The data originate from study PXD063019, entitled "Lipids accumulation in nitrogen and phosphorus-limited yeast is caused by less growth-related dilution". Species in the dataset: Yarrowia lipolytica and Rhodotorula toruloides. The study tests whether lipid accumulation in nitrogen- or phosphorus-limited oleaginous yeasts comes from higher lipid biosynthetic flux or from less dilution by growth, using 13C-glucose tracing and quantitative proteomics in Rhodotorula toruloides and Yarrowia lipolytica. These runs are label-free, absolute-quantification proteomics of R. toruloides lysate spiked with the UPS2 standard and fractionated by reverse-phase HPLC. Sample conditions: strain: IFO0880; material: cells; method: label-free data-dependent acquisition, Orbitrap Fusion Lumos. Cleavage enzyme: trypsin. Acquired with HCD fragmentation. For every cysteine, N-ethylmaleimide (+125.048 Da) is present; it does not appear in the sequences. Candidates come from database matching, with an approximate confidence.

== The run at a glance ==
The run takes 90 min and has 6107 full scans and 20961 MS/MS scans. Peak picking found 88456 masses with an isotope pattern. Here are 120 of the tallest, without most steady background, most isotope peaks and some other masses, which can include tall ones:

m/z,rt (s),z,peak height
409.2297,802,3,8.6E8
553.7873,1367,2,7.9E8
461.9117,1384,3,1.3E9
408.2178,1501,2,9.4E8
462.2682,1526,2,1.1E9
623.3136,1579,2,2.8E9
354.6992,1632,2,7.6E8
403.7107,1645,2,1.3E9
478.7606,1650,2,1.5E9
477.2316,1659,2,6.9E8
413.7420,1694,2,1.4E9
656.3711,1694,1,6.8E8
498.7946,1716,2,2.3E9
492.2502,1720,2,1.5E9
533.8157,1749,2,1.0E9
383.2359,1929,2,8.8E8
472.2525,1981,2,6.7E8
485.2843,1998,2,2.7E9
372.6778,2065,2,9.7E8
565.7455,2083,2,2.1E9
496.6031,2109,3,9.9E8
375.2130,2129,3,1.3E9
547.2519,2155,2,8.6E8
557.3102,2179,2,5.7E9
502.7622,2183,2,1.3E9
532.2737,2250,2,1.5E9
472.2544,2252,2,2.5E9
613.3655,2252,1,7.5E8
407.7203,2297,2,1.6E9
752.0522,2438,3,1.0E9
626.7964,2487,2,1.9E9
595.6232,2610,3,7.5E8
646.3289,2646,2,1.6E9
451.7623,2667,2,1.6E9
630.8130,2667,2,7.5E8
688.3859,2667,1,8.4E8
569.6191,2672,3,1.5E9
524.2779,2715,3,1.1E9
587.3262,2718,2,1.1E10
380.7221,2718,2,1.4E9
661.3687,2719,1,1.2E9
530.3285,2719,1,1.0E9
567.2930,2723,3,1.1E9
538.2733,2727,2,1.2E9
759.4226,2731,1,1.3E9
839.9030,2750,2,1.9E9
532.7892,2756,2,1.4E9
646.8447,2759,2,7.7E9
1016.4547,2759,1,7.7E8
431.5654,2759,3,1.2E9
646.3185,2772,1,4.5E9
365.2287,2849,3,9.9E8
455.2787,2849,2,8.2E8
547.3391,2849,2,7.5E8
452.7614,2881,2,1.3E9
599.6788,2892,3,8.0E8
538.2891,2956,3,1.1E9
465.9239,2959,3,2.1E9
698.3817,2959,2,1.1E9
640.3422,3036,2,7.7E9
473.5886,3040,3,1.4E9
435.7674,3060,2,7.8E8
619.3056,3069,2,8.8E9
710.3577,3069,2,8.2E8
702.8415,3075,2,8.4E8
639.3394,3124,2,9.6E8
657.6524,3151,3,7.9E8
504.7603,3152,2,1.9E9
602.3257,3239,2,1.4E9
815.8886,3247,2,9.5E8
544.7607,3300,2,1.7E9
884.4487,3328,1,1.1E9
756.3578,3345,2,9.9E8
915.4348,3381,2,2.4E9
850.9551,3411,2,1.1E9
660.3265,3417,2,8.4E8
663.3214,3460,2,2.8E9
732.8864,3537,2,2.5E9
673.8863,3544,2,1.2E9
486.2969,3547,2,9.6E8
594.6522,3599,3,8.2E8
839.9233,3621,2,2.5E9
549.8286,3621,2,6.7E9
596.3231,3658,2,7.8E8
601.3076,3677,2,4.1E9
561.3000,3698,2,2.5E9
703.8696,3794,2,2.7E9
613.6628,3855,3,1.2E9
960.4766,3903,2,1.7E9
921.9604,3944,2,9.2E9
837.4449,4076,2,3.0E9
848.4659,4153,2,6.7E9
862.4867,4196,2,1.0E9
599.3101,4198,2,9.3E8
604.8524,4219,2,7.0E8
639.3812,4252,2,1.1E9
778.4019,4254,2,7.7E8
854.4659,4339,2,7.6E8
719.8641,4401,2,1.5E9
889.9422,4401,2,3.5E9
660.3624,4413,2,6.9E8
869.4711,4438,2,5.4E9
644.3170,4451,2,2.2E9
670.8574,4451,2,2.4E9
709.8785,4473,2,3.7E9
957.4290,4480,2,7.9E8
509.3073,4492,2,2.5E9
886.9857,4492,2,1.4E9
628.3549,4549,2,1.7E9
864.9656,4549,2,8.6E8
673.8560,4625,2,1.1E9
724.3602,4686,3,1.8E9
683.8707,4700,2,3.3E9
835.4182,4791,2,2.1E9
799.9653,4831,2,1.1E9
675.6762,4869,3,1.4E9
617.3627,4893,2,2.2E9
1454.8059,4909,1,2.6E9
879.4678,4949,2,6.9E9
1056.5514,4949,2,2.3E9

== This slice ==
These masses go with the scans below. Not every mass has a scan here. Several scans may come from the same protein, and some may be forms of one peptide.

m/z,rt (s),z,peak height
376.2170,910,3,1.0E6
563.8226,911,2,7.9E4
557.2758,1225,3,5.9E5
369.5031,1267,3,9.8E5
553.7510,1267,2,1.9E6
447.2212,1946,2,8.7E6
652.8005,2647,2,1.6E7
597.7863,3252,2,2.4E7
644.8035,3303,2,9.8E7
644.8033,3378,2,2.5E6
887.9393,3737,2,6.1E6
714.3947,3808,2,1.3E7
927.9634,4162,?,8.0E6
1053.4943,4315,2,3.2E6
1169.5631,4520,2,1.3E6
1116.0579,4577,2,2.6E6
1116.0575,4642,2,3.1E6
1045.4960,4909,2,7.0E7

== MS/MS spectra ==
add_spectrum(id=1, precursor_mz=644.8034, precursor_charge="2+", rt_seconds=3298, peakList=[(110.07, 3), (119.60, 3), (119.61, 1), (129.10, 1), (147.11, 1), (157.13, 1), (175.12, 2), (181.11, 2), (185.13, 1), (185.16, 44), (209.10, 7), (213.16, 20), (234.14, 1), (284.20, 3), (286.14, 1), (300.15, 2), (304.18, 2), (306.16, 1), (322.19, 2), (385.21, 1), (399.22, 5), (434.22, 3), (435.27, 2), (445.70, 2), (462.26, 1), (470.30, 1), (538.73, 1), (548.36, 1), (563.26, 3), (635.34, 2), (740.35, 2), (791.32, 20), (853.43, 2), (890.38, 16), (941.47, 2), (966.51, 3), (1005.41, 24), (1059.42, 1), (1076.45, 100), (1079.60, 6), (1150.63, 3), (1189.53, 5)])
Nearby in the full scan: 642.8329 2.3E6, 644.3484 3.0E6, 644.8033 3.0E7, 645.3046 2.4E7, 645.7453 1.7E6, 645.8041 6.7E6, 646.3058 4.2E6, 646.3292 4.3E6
Assignments: {"internal IA-CO": 157.13, "y(1)": 175.12, "internal IA": 185.13, "a(2)": 185.16, "b(2)": 213.16, "b(3)": 284.20, "internal ADV": 286.14, "internal IAD": 300.15, "y(2)": 306.16, "b(4)": 399.22, "y(3)": 434.22, "y(6)(2+)": 445.70, "y(8)(2+)": 538.73, "y(4)": 563.26, "y(5)": 791.32, "y(6)": 890.38, "y(7)": 1005.41, "y(8)-NH3": 1059.42, "y(8)": 1076.45, "y(9)": 1189.53}
Peptide call: VIADVCEQMR - 99%
Likely also present: HALIIYDDLSK, 2+, precursor 644.35. Ions: y(1) 147.11, b(2) 209.10, y(2) 234.14, b(3) 322.19, b(4) 435.27, y(4) 462.26, b(5) 548.36, y(6) 740.35, y(7) 853.43, b(8) 941.47, y(8) 966.51, y(9) 1079.60, y(10) 1150.63

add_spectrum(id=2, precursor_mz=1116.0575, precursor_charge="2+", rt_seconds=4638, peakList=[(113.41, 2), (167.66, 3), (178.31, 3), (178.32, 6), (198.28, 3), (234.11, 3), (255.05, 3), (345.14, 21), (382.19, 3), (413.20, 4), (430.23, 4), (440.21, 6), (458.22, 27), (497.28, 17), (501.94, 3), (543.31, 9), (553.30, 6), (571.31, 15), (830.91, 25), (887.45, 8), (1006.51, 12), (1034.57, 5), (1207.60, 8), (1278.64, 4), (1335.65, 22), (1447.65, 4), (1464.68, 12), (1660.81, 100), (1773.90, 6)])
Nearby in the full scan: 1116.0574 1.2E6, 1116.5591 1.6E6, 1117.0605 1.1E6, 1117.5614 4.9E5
Assignments: {"b(3)": 345.14, "a(4)": 430.23, "b(4)-H2O": 440.21, "b(4)": 458.22, "y(4)": 497.28, "a(5)": 543.31, "b(5)-H2O": 553.30, "b(5)": 571.31, "y(15)(2+)": 830.91, "y(16)(2+)": 887.45, "y(8)": 1006.51, "y(10)": 1207.60, "y(11)": 1278.64, "y(12)": 1335.65, "y(13)-NH3": 1447.65, "y(13)": 1464.68, "y(15)": 1660.81, "y(16)": 1773.90}
Peptide call: TDQLLPVEGANSPCALPQPR - 90%

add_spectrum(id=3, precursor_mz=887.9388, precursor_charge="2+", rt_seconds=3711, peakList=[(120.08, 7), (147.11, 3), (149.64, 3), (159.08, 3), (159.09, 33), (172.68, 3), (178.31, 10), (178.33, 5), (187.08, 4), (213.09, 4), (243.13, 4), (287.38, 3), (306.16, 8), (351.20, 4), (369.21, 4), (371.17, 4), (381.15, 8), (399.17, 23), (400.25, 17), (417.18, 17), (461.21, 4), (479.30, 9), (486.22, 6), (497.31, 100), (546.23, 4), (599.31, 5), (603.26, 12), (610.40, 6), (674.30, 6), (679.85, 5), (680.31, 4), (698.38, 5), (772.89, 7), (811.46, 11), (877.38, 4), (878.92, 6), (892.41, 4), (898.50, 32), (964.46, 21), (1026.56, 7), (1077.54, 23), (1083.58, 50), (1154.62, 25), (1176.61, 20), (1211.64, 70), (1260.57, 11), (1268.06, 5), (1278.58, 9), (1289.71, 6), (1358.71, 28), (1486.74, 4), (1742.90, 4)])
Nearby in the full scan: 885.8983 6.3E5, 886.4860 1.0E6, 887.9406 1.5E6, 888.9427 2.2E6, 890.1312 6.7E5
Assignments: {"imm. F": 120.08, "y(1)": 147.11, "imm. W": 159.09, "b(2)-H2O": 213.09, "internal PPGV": 351.20, "b(3)-H2O": 399.17, "y(4)": 400.25, "b(3)": 417.18, "y(5)": 497.31, "b(4)-H2O": 546.23, "b(5)-H2O": 603.26, "y(6)": 610.40, "b(6)-H2O": 674.30, "y(14)(2+)": 679.85, "y(15)(2+)": 772.89, "y(8)": 811.46, "b(8)": 877.38, "precursor-H2O(2+)": 878.92, "y(9)": 898.50, "y(10)": 1026.56, "y(11)": 1083.58, "y(12)": 1154.62, "y(13)": 1211.64, "b(12)-H2O": 1260.57, "b(12)": 1278.58, "y(14)": 1358.71}
Peptide call: ETWFGAGQSSNLPPGVK - 99%

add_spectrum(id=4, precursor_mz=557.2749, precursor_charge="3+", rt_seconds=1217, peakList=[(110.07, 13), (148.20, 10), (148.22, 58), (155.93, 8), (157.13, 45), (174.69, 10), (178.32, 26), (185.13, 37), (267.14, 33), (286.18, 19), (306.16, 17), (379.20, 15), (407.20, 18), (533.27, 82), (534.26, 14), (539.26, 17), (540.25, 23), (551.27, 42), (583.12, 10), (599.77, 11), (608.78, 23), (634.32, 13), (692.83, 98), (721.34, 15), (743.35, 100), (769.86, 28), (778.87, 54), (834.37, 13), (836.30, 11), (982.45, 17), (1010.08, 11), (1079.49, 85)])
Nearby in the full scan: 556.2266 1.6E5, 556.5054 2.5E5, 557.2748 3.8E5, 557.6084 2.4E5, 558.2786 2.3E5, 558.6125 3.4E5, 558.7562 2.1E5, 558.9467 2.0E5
Assignments: {"imm. H": 110.07, "a(2)": 157.13, "b(2)": 185.13, "y(5)(2+)": 267.14, "b(3)": 286.18, "internal PAH": 306.16, "b(8)-H2O(2+)": 379.20, "internal TPAH": 407.20, "y(5)": 533.27, "y(11)(2+)": 540.25, "precursor-H2O(3+)": 551.27, "y(12)-H2O(2+)": 599.77, "y(12)(2+)": 608.78, "y(6)": 634.32, "y(14)(2+)": 692.83, "y(7)": 721.34, "y(15)(2+)": 743.35, "y(16)-H2O(2+)": 769.86, "y(16)(2+)": 778.87, "y(10)": 982.45, "y(11)": 1079.49}
Peptide call: LATPAHPSSSSTPSSSR - 99%

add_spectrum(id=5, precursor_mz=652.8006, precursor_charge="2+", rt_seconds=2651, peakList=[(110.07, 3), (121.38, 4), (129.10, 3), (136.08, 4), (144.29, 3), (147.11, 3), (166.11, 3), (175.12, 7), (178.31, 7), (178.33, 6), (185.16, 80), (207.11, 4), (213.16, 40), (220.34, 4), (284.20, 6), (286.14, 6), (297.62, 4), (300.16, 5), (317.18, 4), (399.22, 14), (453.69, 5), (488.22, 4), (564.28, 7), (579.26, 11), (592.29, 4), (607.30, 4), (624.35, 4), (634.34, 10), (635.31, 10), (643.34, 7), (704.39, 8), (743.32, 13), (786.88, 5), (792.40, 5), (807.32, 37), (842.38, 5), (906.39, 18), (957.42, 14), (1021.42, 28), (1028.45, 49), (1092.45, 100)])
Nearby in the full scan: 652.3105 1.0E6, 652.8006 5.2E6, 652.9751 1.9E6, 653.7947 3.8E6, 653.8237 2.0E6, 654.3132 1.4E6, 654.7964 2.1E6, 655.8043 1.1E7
Relative to scan 1, this peptide measures about 15.99 Da heavier. The peaks in common include scan 1's b(2), b(3), b(4) and y(1). Moved by the same mass, divided by the ion's charge: scan 1's y(4) to 579.26, y(5) to 807.32, y(6) to 906.39, y(6)(2+) to 453.69, y(7) to 1021.42.
Assignments: {"y(1)": 175.12, "a(2)": 185.16, "b(2)": 213.16, "b(3)": 284.20, "internal ADV": 286.14, "internal IAD": 300.16, "b(4)": 399.22, "y(6)(2+)": 453.69, "y(4)": 579.26, "y(5)-CH4SO": 743.32, "y(5)": 807.32, "y(6)-CH4SO": 842.38, "y(6)": 906.39, "y(7)": 1021.42, "y(8)-CH4SO": 1028.45, "y(8)": 1092.45}
Peptide call: VIADVCEQM[Oxidation]R - 99%

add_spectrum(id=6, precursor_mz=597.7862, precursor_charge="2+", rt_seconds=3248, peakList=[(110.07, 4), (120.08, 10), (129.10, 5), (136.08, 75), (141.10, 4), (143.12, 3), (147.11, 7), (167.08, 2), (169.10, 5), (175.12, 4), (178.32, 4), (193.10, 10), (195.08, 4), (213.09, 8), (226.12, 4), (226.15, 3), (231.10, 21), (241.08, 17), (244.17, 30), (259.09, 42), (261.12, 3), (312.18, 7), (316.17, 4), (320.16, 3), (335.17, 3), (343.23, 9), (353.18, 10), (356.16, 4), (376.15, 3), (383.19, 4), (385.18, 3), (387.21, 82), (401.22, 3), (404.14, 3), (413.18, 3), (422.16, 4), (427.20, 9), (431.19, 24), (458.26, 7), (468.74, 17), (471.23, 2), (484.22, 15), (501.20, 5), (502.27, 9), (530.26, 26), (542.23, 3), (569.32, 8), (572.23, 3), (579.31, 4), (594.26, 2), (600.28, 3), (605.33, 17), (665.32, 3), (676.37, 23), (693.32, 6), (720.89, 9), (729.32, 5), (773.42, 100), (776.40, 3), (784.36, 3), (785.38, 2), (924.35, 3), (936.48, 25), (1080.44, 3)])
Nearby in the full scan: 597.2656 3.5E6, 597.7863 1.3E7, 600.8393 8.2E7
Assignments: {"imm. F": 120.08, "y(1)-H2O": 129.10, "imm. Y": 136.08, "internal PA-CO": 141.10, "y(1)": 147.11, "internal PA": 169.10, "y(2)-H2O": 226.15, "a(2)": 231.10, "b(2)-H2O": 241.08, "y(2)": 244.17, "b(2)": 259.09, "internal YP": 261.12, "internal PAF": 316.17, "y(3)": 343.23, "y(7)(2+)": 387.21, "b(3)-H2O": 404.14, "b(3)": 422.16, "internal PAFD": 431.19, "y(4)": 458.26, "y(8)(2+)": 468.74, "b(4)-H2O": 501.20, "internal PAFDV": 530.26, "b(5)-H2O": 572.23, "y(5)": 605.33, "y(6)": 676.37, "y(7)": 773.42, "y(8)": 936.48}
Peptide call: EEYPAFDVPK - 99%

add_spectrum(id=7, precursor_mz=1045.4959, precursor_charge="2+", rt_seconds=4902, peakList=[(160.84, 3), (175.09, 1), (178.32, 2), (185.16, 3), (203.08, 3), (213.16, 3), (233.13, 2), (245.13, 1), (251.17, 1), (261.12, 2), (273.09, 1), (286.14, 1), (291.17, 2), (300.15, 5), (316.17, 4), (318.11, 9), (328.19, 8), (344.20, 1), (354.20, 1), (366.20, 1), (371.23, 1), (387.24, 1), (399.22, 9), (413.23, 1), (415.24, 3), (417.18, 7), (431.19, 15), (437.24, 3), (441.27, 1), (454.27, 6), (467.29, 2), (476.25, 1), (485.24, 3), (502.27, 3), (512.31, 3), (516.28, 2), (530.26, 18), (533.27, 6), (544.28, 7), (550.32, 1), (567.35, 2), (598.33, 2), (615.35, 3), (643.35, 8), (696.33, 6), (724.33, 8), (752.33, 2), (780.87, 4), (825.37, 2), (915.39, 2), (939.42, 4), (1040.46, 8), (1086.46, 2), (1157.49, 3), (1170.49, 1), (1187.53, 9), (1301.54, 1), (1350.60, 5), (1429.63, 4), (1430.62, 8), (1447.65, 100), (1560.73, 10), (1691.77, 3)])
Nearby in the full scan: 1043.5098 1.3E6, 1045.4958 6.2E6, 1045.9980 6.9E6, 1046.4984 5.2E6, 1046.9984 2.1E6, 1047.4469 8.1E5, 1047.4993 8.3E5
Assignments: {"internal AM-CO": 175.09, "a(2)": 185.16, "internal AM": 203.08, "b(2)": 213.16, "internal PY-CO": 233.13, "internal ML": 245.13, "internal PY": 261.12, "y(3)": 291.17, "internal LDA": 300.15, "internal AML": 316.17, "internal DAM": 318.11, "b(3)": 328.19, "a(4)": 371.23, "b(4)": 399.22, "internal LDAM": 431.19, "y(5)": 476.25, "a(5)": 502.27, "b(5)": 530.26, "y(6)": 533.27, "a(6)": 615.35, "b(6)": 643.35, "y(7)": 696.33, "y(13)(2+)": 724.33, "internal PYFTNE": 752.33, "y(14)(2+)": 780.87, "y(8)": 825.37, "y(9)": 939.42, "y(10)": 1040.46, "y(11)": 1187.53, "y(12)": 1350.60, "y(13)-H2O": 1429.63, "y(13)-NH3": 1430.62, "y(13)": 1447.65, "y(14)": 1560.73, "y(15)": 1691.77}
Peptide call: VLDAMLPYFTNEYGNAGSK - 99%

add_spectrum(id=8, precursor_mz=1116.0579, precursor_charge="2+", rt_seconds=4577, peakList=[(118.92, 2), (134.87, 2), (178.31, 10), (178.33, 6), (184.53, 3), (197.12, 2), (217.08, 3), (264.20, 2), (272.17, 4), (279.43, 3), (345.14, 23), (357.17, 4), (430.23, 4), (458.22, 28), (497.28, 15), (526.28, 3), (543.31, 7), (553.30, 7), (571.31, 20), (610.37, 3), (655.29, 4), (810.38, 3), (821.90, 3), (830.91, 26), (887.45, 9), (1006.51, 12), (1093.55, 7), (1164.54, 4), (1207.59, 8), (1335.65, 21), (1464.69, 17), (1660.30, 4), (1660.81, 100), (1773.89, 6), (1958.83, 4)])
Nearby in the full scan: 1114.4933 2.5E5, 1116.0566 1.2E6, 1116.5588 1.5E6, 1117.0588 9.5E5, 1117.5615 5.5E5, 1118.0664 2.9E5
The same precursor as scan 2. Shared peaks include that scan's y(8), y(10), y(12), y(13), y(15), y(15)(2+), y(16) and y(16)(2+).
Assignments: {"b(2)": 217.08, "y(2)": 272.17, "b(3)": 345.14, "internal DQL": 357.17, "b(4)": 458.22, "y(4)": 497.28, "a(5)": 543.31, "b(5)-H2O": 553.30, "b(5)": 571.31, "y(5)": 610.37, "y(15)-H2O(2+)": 821.90, "y(15)(2+)": 830.91, "y(16)(2+)": 887.45, "y(8)": 1006.51, "y(9)": 1093.55, "y(10)": 1207.59, "y(12)": 1335.65, "y(13)": 1464.69, "y(15)": 1660.81, "y(16)": 1773.89}
Peptide call: TDQLLPVEGANSPCALPQPR - 99%

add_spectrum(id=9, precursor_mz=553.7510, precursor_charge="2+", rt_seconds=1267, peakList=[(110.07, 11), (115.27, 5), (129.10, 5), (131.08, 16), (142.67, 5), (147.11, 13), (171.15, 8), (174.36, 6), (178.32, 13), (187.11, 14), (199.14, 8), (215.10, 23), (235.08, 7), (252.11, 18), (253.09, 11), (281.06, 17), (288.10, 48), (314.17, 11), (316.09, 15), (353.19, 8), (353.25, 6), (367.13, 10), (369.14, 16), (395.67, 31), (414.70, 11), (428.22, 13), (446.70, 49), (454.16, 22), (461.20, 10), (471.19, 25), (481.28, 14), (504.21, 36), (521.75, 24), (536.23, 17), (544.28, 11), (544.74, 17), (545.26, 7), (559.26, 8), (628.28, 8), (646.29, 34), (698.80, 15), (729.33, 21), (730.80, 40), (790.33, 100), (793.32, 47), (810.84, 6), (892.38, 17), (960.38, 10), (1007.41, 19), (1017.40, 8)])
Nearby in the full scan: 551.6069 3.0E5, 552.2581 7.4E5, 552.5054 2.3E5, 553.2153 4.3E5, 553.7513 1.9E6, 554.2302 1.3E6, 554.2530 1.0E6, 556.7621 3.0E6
Assignments: {"imm. H": 110.07, "y(1)-H2O": 129.10, "y(1)": 147.11, "a(2)": 187.11, "b(2)": 215.10, "b(3)": 314.17, "y(8)-CH4SO(2+)": 414.70, "y(4)": 428.22, "y(8)(2+)": 446.70, "b(4)": 461.20, "y(9)(2+)": 504.21, "precursor-CH4SO(2+)": 521.75, "precursor-H2O(2+)": 544.74, "y(5)": 559.26, "y(6)-H2O": 628.28, "y(6)": 646.29, "y(7)-CH4SO": 729.33, "y(7)": 793.32, "y(8)": 892.38, "b(9)": 960.38, "y(9)": 1007.41}
Peptide call: VDVM[Oxidation]SMSGHK - 99%

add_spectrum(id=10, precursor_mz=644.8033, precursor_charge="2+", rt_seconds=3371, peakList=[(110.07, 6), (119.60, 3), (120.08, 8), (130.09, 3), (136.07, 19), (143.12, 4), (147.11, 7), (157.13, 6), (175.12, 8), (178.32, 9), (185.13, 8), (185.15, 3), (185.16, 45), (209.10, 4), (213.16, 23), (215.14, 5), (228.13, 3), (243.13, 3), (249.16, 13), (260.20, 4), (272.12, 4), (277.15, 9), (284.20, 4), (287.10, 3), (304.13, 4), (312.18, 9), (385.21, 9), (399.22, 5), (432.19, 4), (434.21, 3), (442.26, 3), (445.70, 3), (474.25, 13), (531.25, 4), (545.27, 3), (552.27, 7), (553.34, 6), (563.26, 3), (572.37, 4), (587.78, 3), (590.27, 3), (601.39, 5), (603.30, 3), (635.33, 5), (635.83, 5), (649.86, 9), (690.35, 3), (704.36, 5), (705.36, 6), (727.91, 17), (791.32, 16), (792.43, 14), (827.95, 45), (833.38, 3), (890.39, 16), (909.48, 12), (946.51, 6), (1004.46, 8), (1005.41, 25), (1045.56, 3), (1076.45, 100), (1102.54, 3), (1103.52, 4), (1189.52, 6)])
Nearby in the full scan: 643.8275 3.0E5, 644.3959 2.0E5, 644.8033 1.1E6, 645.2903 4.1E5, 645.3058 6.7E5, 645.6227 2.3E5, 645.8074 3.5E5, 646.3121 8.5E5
The same precursor as scan 1. Recurring here: scan 1's y(3), y(4), y(5), y(6), y(6)(2+), y(7), y(8) and y(9).
Assignments: {"internal IA-CO": 157.13, "y(1)": 175.12, "internal IA": 185.13, "a(2)": 185.16, "b(2)": 213.16, "b(3)": 284.20, "b(4)": 399.22, "y(3)": 434.21, "y(6)(2+)": 445.70, "y(4)": 563.26, "y(5)": 791.32, "y(6)": 890.39, "y(7)": 1005.41, "y(8)": 1076.45, "y(9)": 1189.52}
Peptide call: VIADVCEQMR - 99%

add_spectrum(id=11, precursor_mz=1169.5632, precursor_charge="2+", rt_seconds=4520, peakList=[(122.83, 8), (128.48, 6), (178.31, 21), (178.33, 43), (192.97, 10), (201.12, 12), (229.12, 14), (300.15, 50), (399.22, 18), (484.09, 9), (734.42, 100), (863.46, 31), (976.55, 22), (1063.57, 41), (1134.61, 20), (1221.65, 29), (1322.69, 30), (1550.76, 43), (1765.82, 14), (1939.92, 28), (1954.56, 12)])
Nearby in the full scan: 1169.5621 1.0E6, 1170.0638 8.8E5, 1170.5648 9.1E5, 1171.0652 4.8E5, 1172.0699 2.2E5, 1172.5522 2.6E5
Assignments: {"a(2)": 201.12, "b(2)": 229.12, "b(3)": 300.15, "b(4)": 399.22, "y(6)": 734.42, "y(7)": 863.46, "y(8)": 976.55, "y(9)": 1063.57, "y(10)": 1134.61, "y(11)": 1221.65, "y(12)": 1322.69, "y(13)": 1550.76, "y(16)": 1765.82, "y(18)": 1939.92}
Peptide call: DIAVSSGSACTSASLEPSYVLR - 99%

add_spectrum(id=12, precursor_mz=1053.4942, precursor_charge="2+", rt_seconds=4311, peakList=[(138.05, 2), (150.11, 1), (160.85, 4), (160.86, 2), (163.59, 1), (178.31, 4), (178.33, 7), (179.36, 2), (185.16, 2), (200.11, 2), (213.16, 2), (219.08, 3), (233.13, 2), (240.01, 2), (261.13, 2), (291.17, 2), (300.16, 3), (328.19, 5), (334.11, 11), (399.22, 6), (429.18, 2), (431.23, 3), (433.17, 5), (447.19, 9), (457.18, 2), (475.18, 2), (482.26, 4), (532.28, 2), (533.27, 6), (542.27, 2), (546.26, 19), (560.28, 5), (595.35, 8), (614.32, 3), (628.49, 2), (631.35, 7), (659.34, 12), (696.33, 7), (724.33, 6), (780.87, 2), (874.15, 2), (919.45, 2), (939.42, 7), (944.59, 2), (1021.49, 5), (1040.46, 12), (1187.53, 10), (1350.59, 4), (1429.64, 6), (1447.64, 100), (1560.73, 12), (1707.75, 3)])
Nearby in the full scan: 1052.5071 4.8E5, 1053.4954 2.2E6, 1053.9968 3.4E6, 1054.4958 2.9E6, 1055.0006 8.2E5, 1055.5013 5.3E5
Against scan 7, the neutral mass is about 16.00 Da heavier. Shared peaks include scan 7's y(9), y(10), y(11), y(12), y(13), y(13)(2+), y(14) and y(14)(2+). Shifted by that mass: that scan's b(5) to 546.26, b(6) to 659.34, y(15) to 1707.75.
Assignments: {"a(2)": 185.16, "b(2)": 213.16, "internal AM[Oxidation]": 219.08, "internal M[Oxidation]L-CO": 233.13, "internal M[Oxidation]L": 261.13, "y(3)": 291.17, "internal LDA": 300.16, "b(3)": 328.19, "internal DAM[Oxidation]": 334.11, "b(4)": 399.22, "internal LDAM[Oxidation]": 447.19, "y(6)": 533.27, "b(5)": 546.26, "b(6)-CH4SO": 595.35, "b(6)": 659.34, "y(7)": 696.33, "y(13)(2+)": 724.33, "y(14)(2+)": 780.87, "b(8)": 919.45, "y(9)": 939.42, "precursor-CH4SO(2+)": 1021.49, "y(10)": 1040.46, "y(11)": 1187.53, "y(12)": 1350.59, "y(13)-H2O": 1429.64, "y(13)": 1447.64, "y(14)": 1560.73, "y(15)": 1707.75}
Peptide call: VLDAM[Oxidation]LPYFTNEYGNAGSK - 99%

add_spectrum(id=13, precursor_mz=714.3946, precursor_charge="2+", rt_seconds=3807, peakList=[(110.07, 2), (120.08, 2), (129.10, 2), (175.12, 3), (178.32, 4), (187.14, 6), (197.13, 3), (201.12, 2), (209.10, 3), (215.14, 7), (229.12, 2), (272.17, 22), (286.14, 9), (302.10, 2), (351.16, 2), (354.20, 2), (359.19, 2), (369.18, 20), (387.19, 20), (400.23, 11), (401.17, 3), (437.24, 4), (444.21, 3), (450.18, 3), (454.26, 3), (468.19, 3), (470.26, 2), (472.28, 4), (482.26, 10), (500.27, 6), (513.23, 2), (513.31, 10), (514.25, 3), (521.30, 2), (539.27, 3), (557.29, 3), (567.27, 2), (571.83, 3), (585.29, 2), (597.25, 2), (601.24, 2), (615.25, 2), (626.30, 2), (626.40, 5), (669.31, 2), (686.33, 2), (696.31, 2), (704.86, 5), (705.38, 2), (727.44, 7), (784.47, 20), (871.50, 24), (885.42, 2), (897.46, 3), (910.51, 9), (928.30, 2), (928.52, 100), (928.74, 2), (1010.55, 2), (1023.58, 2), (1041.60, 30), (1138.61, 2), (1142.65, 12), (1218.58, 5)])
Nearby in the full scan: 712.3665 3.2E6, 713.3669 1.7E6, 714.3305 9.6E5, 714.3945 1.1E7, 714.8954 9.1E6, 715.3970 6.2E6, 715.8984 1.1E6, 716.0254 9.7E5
Assignments: {"y(1)": 175.12, "internal IT-CO": 187.14, "internal IT-H2O": 197.13, "internal DI-CO": 201.12, "internal IT": 215.14, "internal DI": 229.12, "y(2)": 272.17, "b(3)": 286.14, "a(4)": 359.19, "b(4)-H2O": 369.18, "b(4)": 387.19, "y(3)": 400.23, "a(5)": 472.28, "b(5)-H2O": 482.26, "b(5)": 500.27, "y(4)": 513.31, "y(10)(2+)": 521.30, "b(6)": 557.29, "y(11)(2+)": 571.83, "y(5)": 626.40, "precursor-H2O(2+)": 705.38, "y(6)": 727.44, "y(7)": 784.47, "y(8)": 871.50, "b(10)-H2O": 897.46, "y(9)-H2O": 910.51, "y(9)": 928.52, "b(11)-H2O": 1010.55, "y(10)-H2O": 1023.58, "y(10)": 1041.60, "b(12)-H2O": 1138.61, "y(11)": 1142.65}
Peptide call: GDITLGSGTILQPR - 99%

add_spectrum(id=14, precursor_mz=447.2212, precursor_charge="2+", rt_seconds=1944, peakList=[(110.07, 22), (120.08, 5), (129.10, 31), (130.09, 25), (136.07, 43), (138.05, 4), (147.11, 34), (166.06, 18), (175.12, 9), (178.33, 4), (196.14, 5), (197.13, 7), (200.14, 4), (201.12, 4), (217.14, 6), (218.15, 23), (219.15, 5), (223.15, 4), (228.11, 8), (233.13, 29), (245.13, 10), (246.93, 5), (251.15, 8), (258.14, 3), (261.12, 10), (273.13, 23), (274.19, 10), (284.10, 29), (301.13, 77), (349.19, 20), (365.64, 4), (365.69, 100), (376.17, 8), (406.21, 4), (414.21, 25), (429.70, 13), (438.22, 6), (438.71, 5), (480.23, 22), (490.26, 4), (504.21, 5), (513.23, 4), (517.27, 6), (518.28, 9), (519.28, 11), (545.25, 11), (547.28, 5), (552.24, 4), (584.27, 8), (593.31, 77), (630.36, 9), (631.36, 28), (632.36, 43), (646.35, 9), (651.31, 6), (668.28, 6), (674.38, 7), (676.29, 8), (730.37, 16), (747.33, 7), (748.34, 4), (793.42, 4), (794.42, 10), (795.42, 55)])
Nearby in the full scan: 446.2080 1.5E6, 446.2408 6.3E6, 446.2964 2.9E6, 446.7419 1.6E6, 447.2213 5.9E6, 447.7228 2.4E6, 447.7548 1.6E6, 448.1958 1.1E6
Assignments: {"imm. H": 110.07, "y(1)-H2O": 129.10, "y(1)-NH3": 130.09, "imm. Y": 136.07, "y(1)": 147.11, "y(2)-H2O": 200.14, "y(2)-NH3": 201.12, "internal LM-CO": 217.14, "y(2)": 218.15, "internal HL-CO": 223.15, "internal LM": 245.13, "internal HL": 251.15, "b(4)(2+)": 273.13, "b(2)": 301.13, "y(3)": 349.19, "y(6)(2+)": 365.69, "internal LMM": 376.17, "b(3)": 414.21, "precursor-H2O(2+)": 438.22, "precursor-NH3(2+)": 438.71, "y(4)": 480.23, "internal HLMM": 513.23, "b(4)": 545.25, "y(5)": 593.31, "b(5)": 676.29, "y(6)": 730.37, "b(6)": 747.33}
Peptide call: YHLMMAK - 99%

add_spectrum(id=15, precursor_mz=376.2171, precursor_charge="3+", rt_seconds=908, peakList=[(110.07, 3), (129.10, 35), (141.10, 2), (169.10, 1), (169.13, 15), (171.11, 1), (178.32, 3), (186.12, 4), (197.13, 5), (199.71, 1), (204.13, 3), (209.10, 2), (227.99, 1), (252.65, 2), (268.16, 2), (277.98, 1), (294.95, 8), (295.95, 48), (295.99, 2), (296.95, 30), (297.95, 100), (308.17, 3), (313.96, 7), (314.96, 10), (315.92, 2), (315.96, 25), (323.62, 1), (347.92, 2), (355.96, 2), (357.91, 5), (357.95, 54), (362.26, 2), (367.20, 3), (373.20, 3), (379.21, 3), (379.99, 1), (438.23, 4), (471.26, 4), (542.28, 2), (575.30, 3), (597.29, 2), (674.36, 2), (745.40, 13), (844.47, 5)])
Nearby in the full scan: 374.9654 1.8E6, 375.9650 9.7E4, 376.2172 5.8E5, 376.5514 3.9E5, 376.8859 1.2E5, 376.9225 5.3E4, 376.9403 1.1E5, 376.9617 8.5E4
Assignments: {"imm. H": 110.07, "y(1)-H2O": 129.10, "b(2)-NH3": 169.10, "b(2)": 186.12, "y(2)": 204.13, "b(6)-NH3(2+)": 268.16, "y(3)": 367.20, "y(7)(2+)": 373.20, "y(4)": 438.23, "y(9)(2+)": 471.26, "y(6)": 674.36, "y(7)": 745.40, "y(8)": 844.47}
Peptide call: GKPVAVHAYGK - 90%

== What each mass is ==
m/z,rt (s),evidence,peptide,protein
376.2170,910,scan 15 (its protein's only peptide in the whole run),GKPVAVHAYGK,RHTO0S16e04984g1_1 (A0A061BEA5) (rests on one peptide)
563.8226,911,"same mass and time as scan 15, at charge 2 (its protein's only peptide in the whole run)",GKPVAVHAYGK,RHTO0S16e04984g1_1 (A0A061BEA5) (rests on one peptide)
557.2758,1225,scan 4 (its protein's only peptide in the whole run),LATPAHPSSSSTPSSSR,RED-like N-terminal domain-containing protein (A0A0K3CBE8) (rests on one peptide)
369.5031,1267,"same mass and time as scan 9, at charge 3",VDVM[Oxidation]SMSGHK,cysteine desulfurase (A0A0K3CHA4)
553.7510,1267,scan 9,VDVM[Oxidation]SMSGHK,cysteine desulfurase (A0A0K3CHA4)
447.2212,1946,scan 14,YHLMMAK,Holocytochrome c-type synthase (A0A511KAX1)
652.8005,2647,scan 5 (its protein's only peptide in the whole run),VIADVCEQM[Oxidation]R,Phospho-2-dehydro-3-deoxyheptonate aldolase (A0A061BNH9) (rests on one peptide)
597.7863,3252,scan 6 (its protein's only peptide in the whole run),EEYPAFDVPK,UNG1 (rests on one peptide)
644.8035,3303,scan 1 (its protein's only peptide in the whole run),VIADVCEQMR,Phospho-2-dehydro-3-deoxyheptonate aldolase (A0A061BNH9) (rests on one peptide)
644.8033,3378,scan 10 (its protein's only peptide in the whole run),VIADVCEQMR,Phospho-2-dehydro-3-deoxyheptonate aldolase (A0A061BNH9) (rests on one peptide)
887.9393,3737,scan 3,ETWFGAGQSSNLPPGVK,Holocytochrome c-type synthase (A0A511KAX1)
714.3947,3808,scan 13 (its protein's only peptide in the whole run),GDITLGSGTILQPR,Dynactin subunit 6 (A0A0K3CD54) (rests on one peptide)
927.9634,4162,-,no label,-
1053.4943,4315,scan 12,VLDAM[Oxidation]LPYFTNEYGNAGSK,cysteine desulfurase (A0A0K3CHA4)
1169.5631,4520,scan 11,DIAVSSGSACTSASLEPSYVLR,cysteine desulfurase (A0A0K3CHA4)
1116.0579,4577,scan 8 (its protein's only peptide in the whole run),TDQLLPVEGANSPCALPQPR,Phosphotransferase family protein (A0A0K3CCB8) (rests on one peptide)
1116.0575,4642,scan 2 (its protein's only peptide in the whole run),TDQLLPVEGANSPCALPQPR,Phosphotransferase family protein (A0A0K3CCB8) (rests on one peptide)
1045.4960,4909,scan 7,VLDAMLPYFTNEYGNAGSK,cysteine desulfurase (A0A0K3CHA4)

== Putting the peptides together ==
- Scans 3 and 14: 2 peptides of Holocytochrome c-type synthase (Rt10032_c03g1545, A0A511KAX1). These scans cover residues 190-196 and 286-302 of its 307 residues.
- Scans 7, 9, 11 and 12: 3 peptides of cysteine desulfurase (FGENESH: predicted gene_4.213, A0A0K3CHA4). These scans cover residues 140-158, 317-326 and 439-460 of its 524 residues.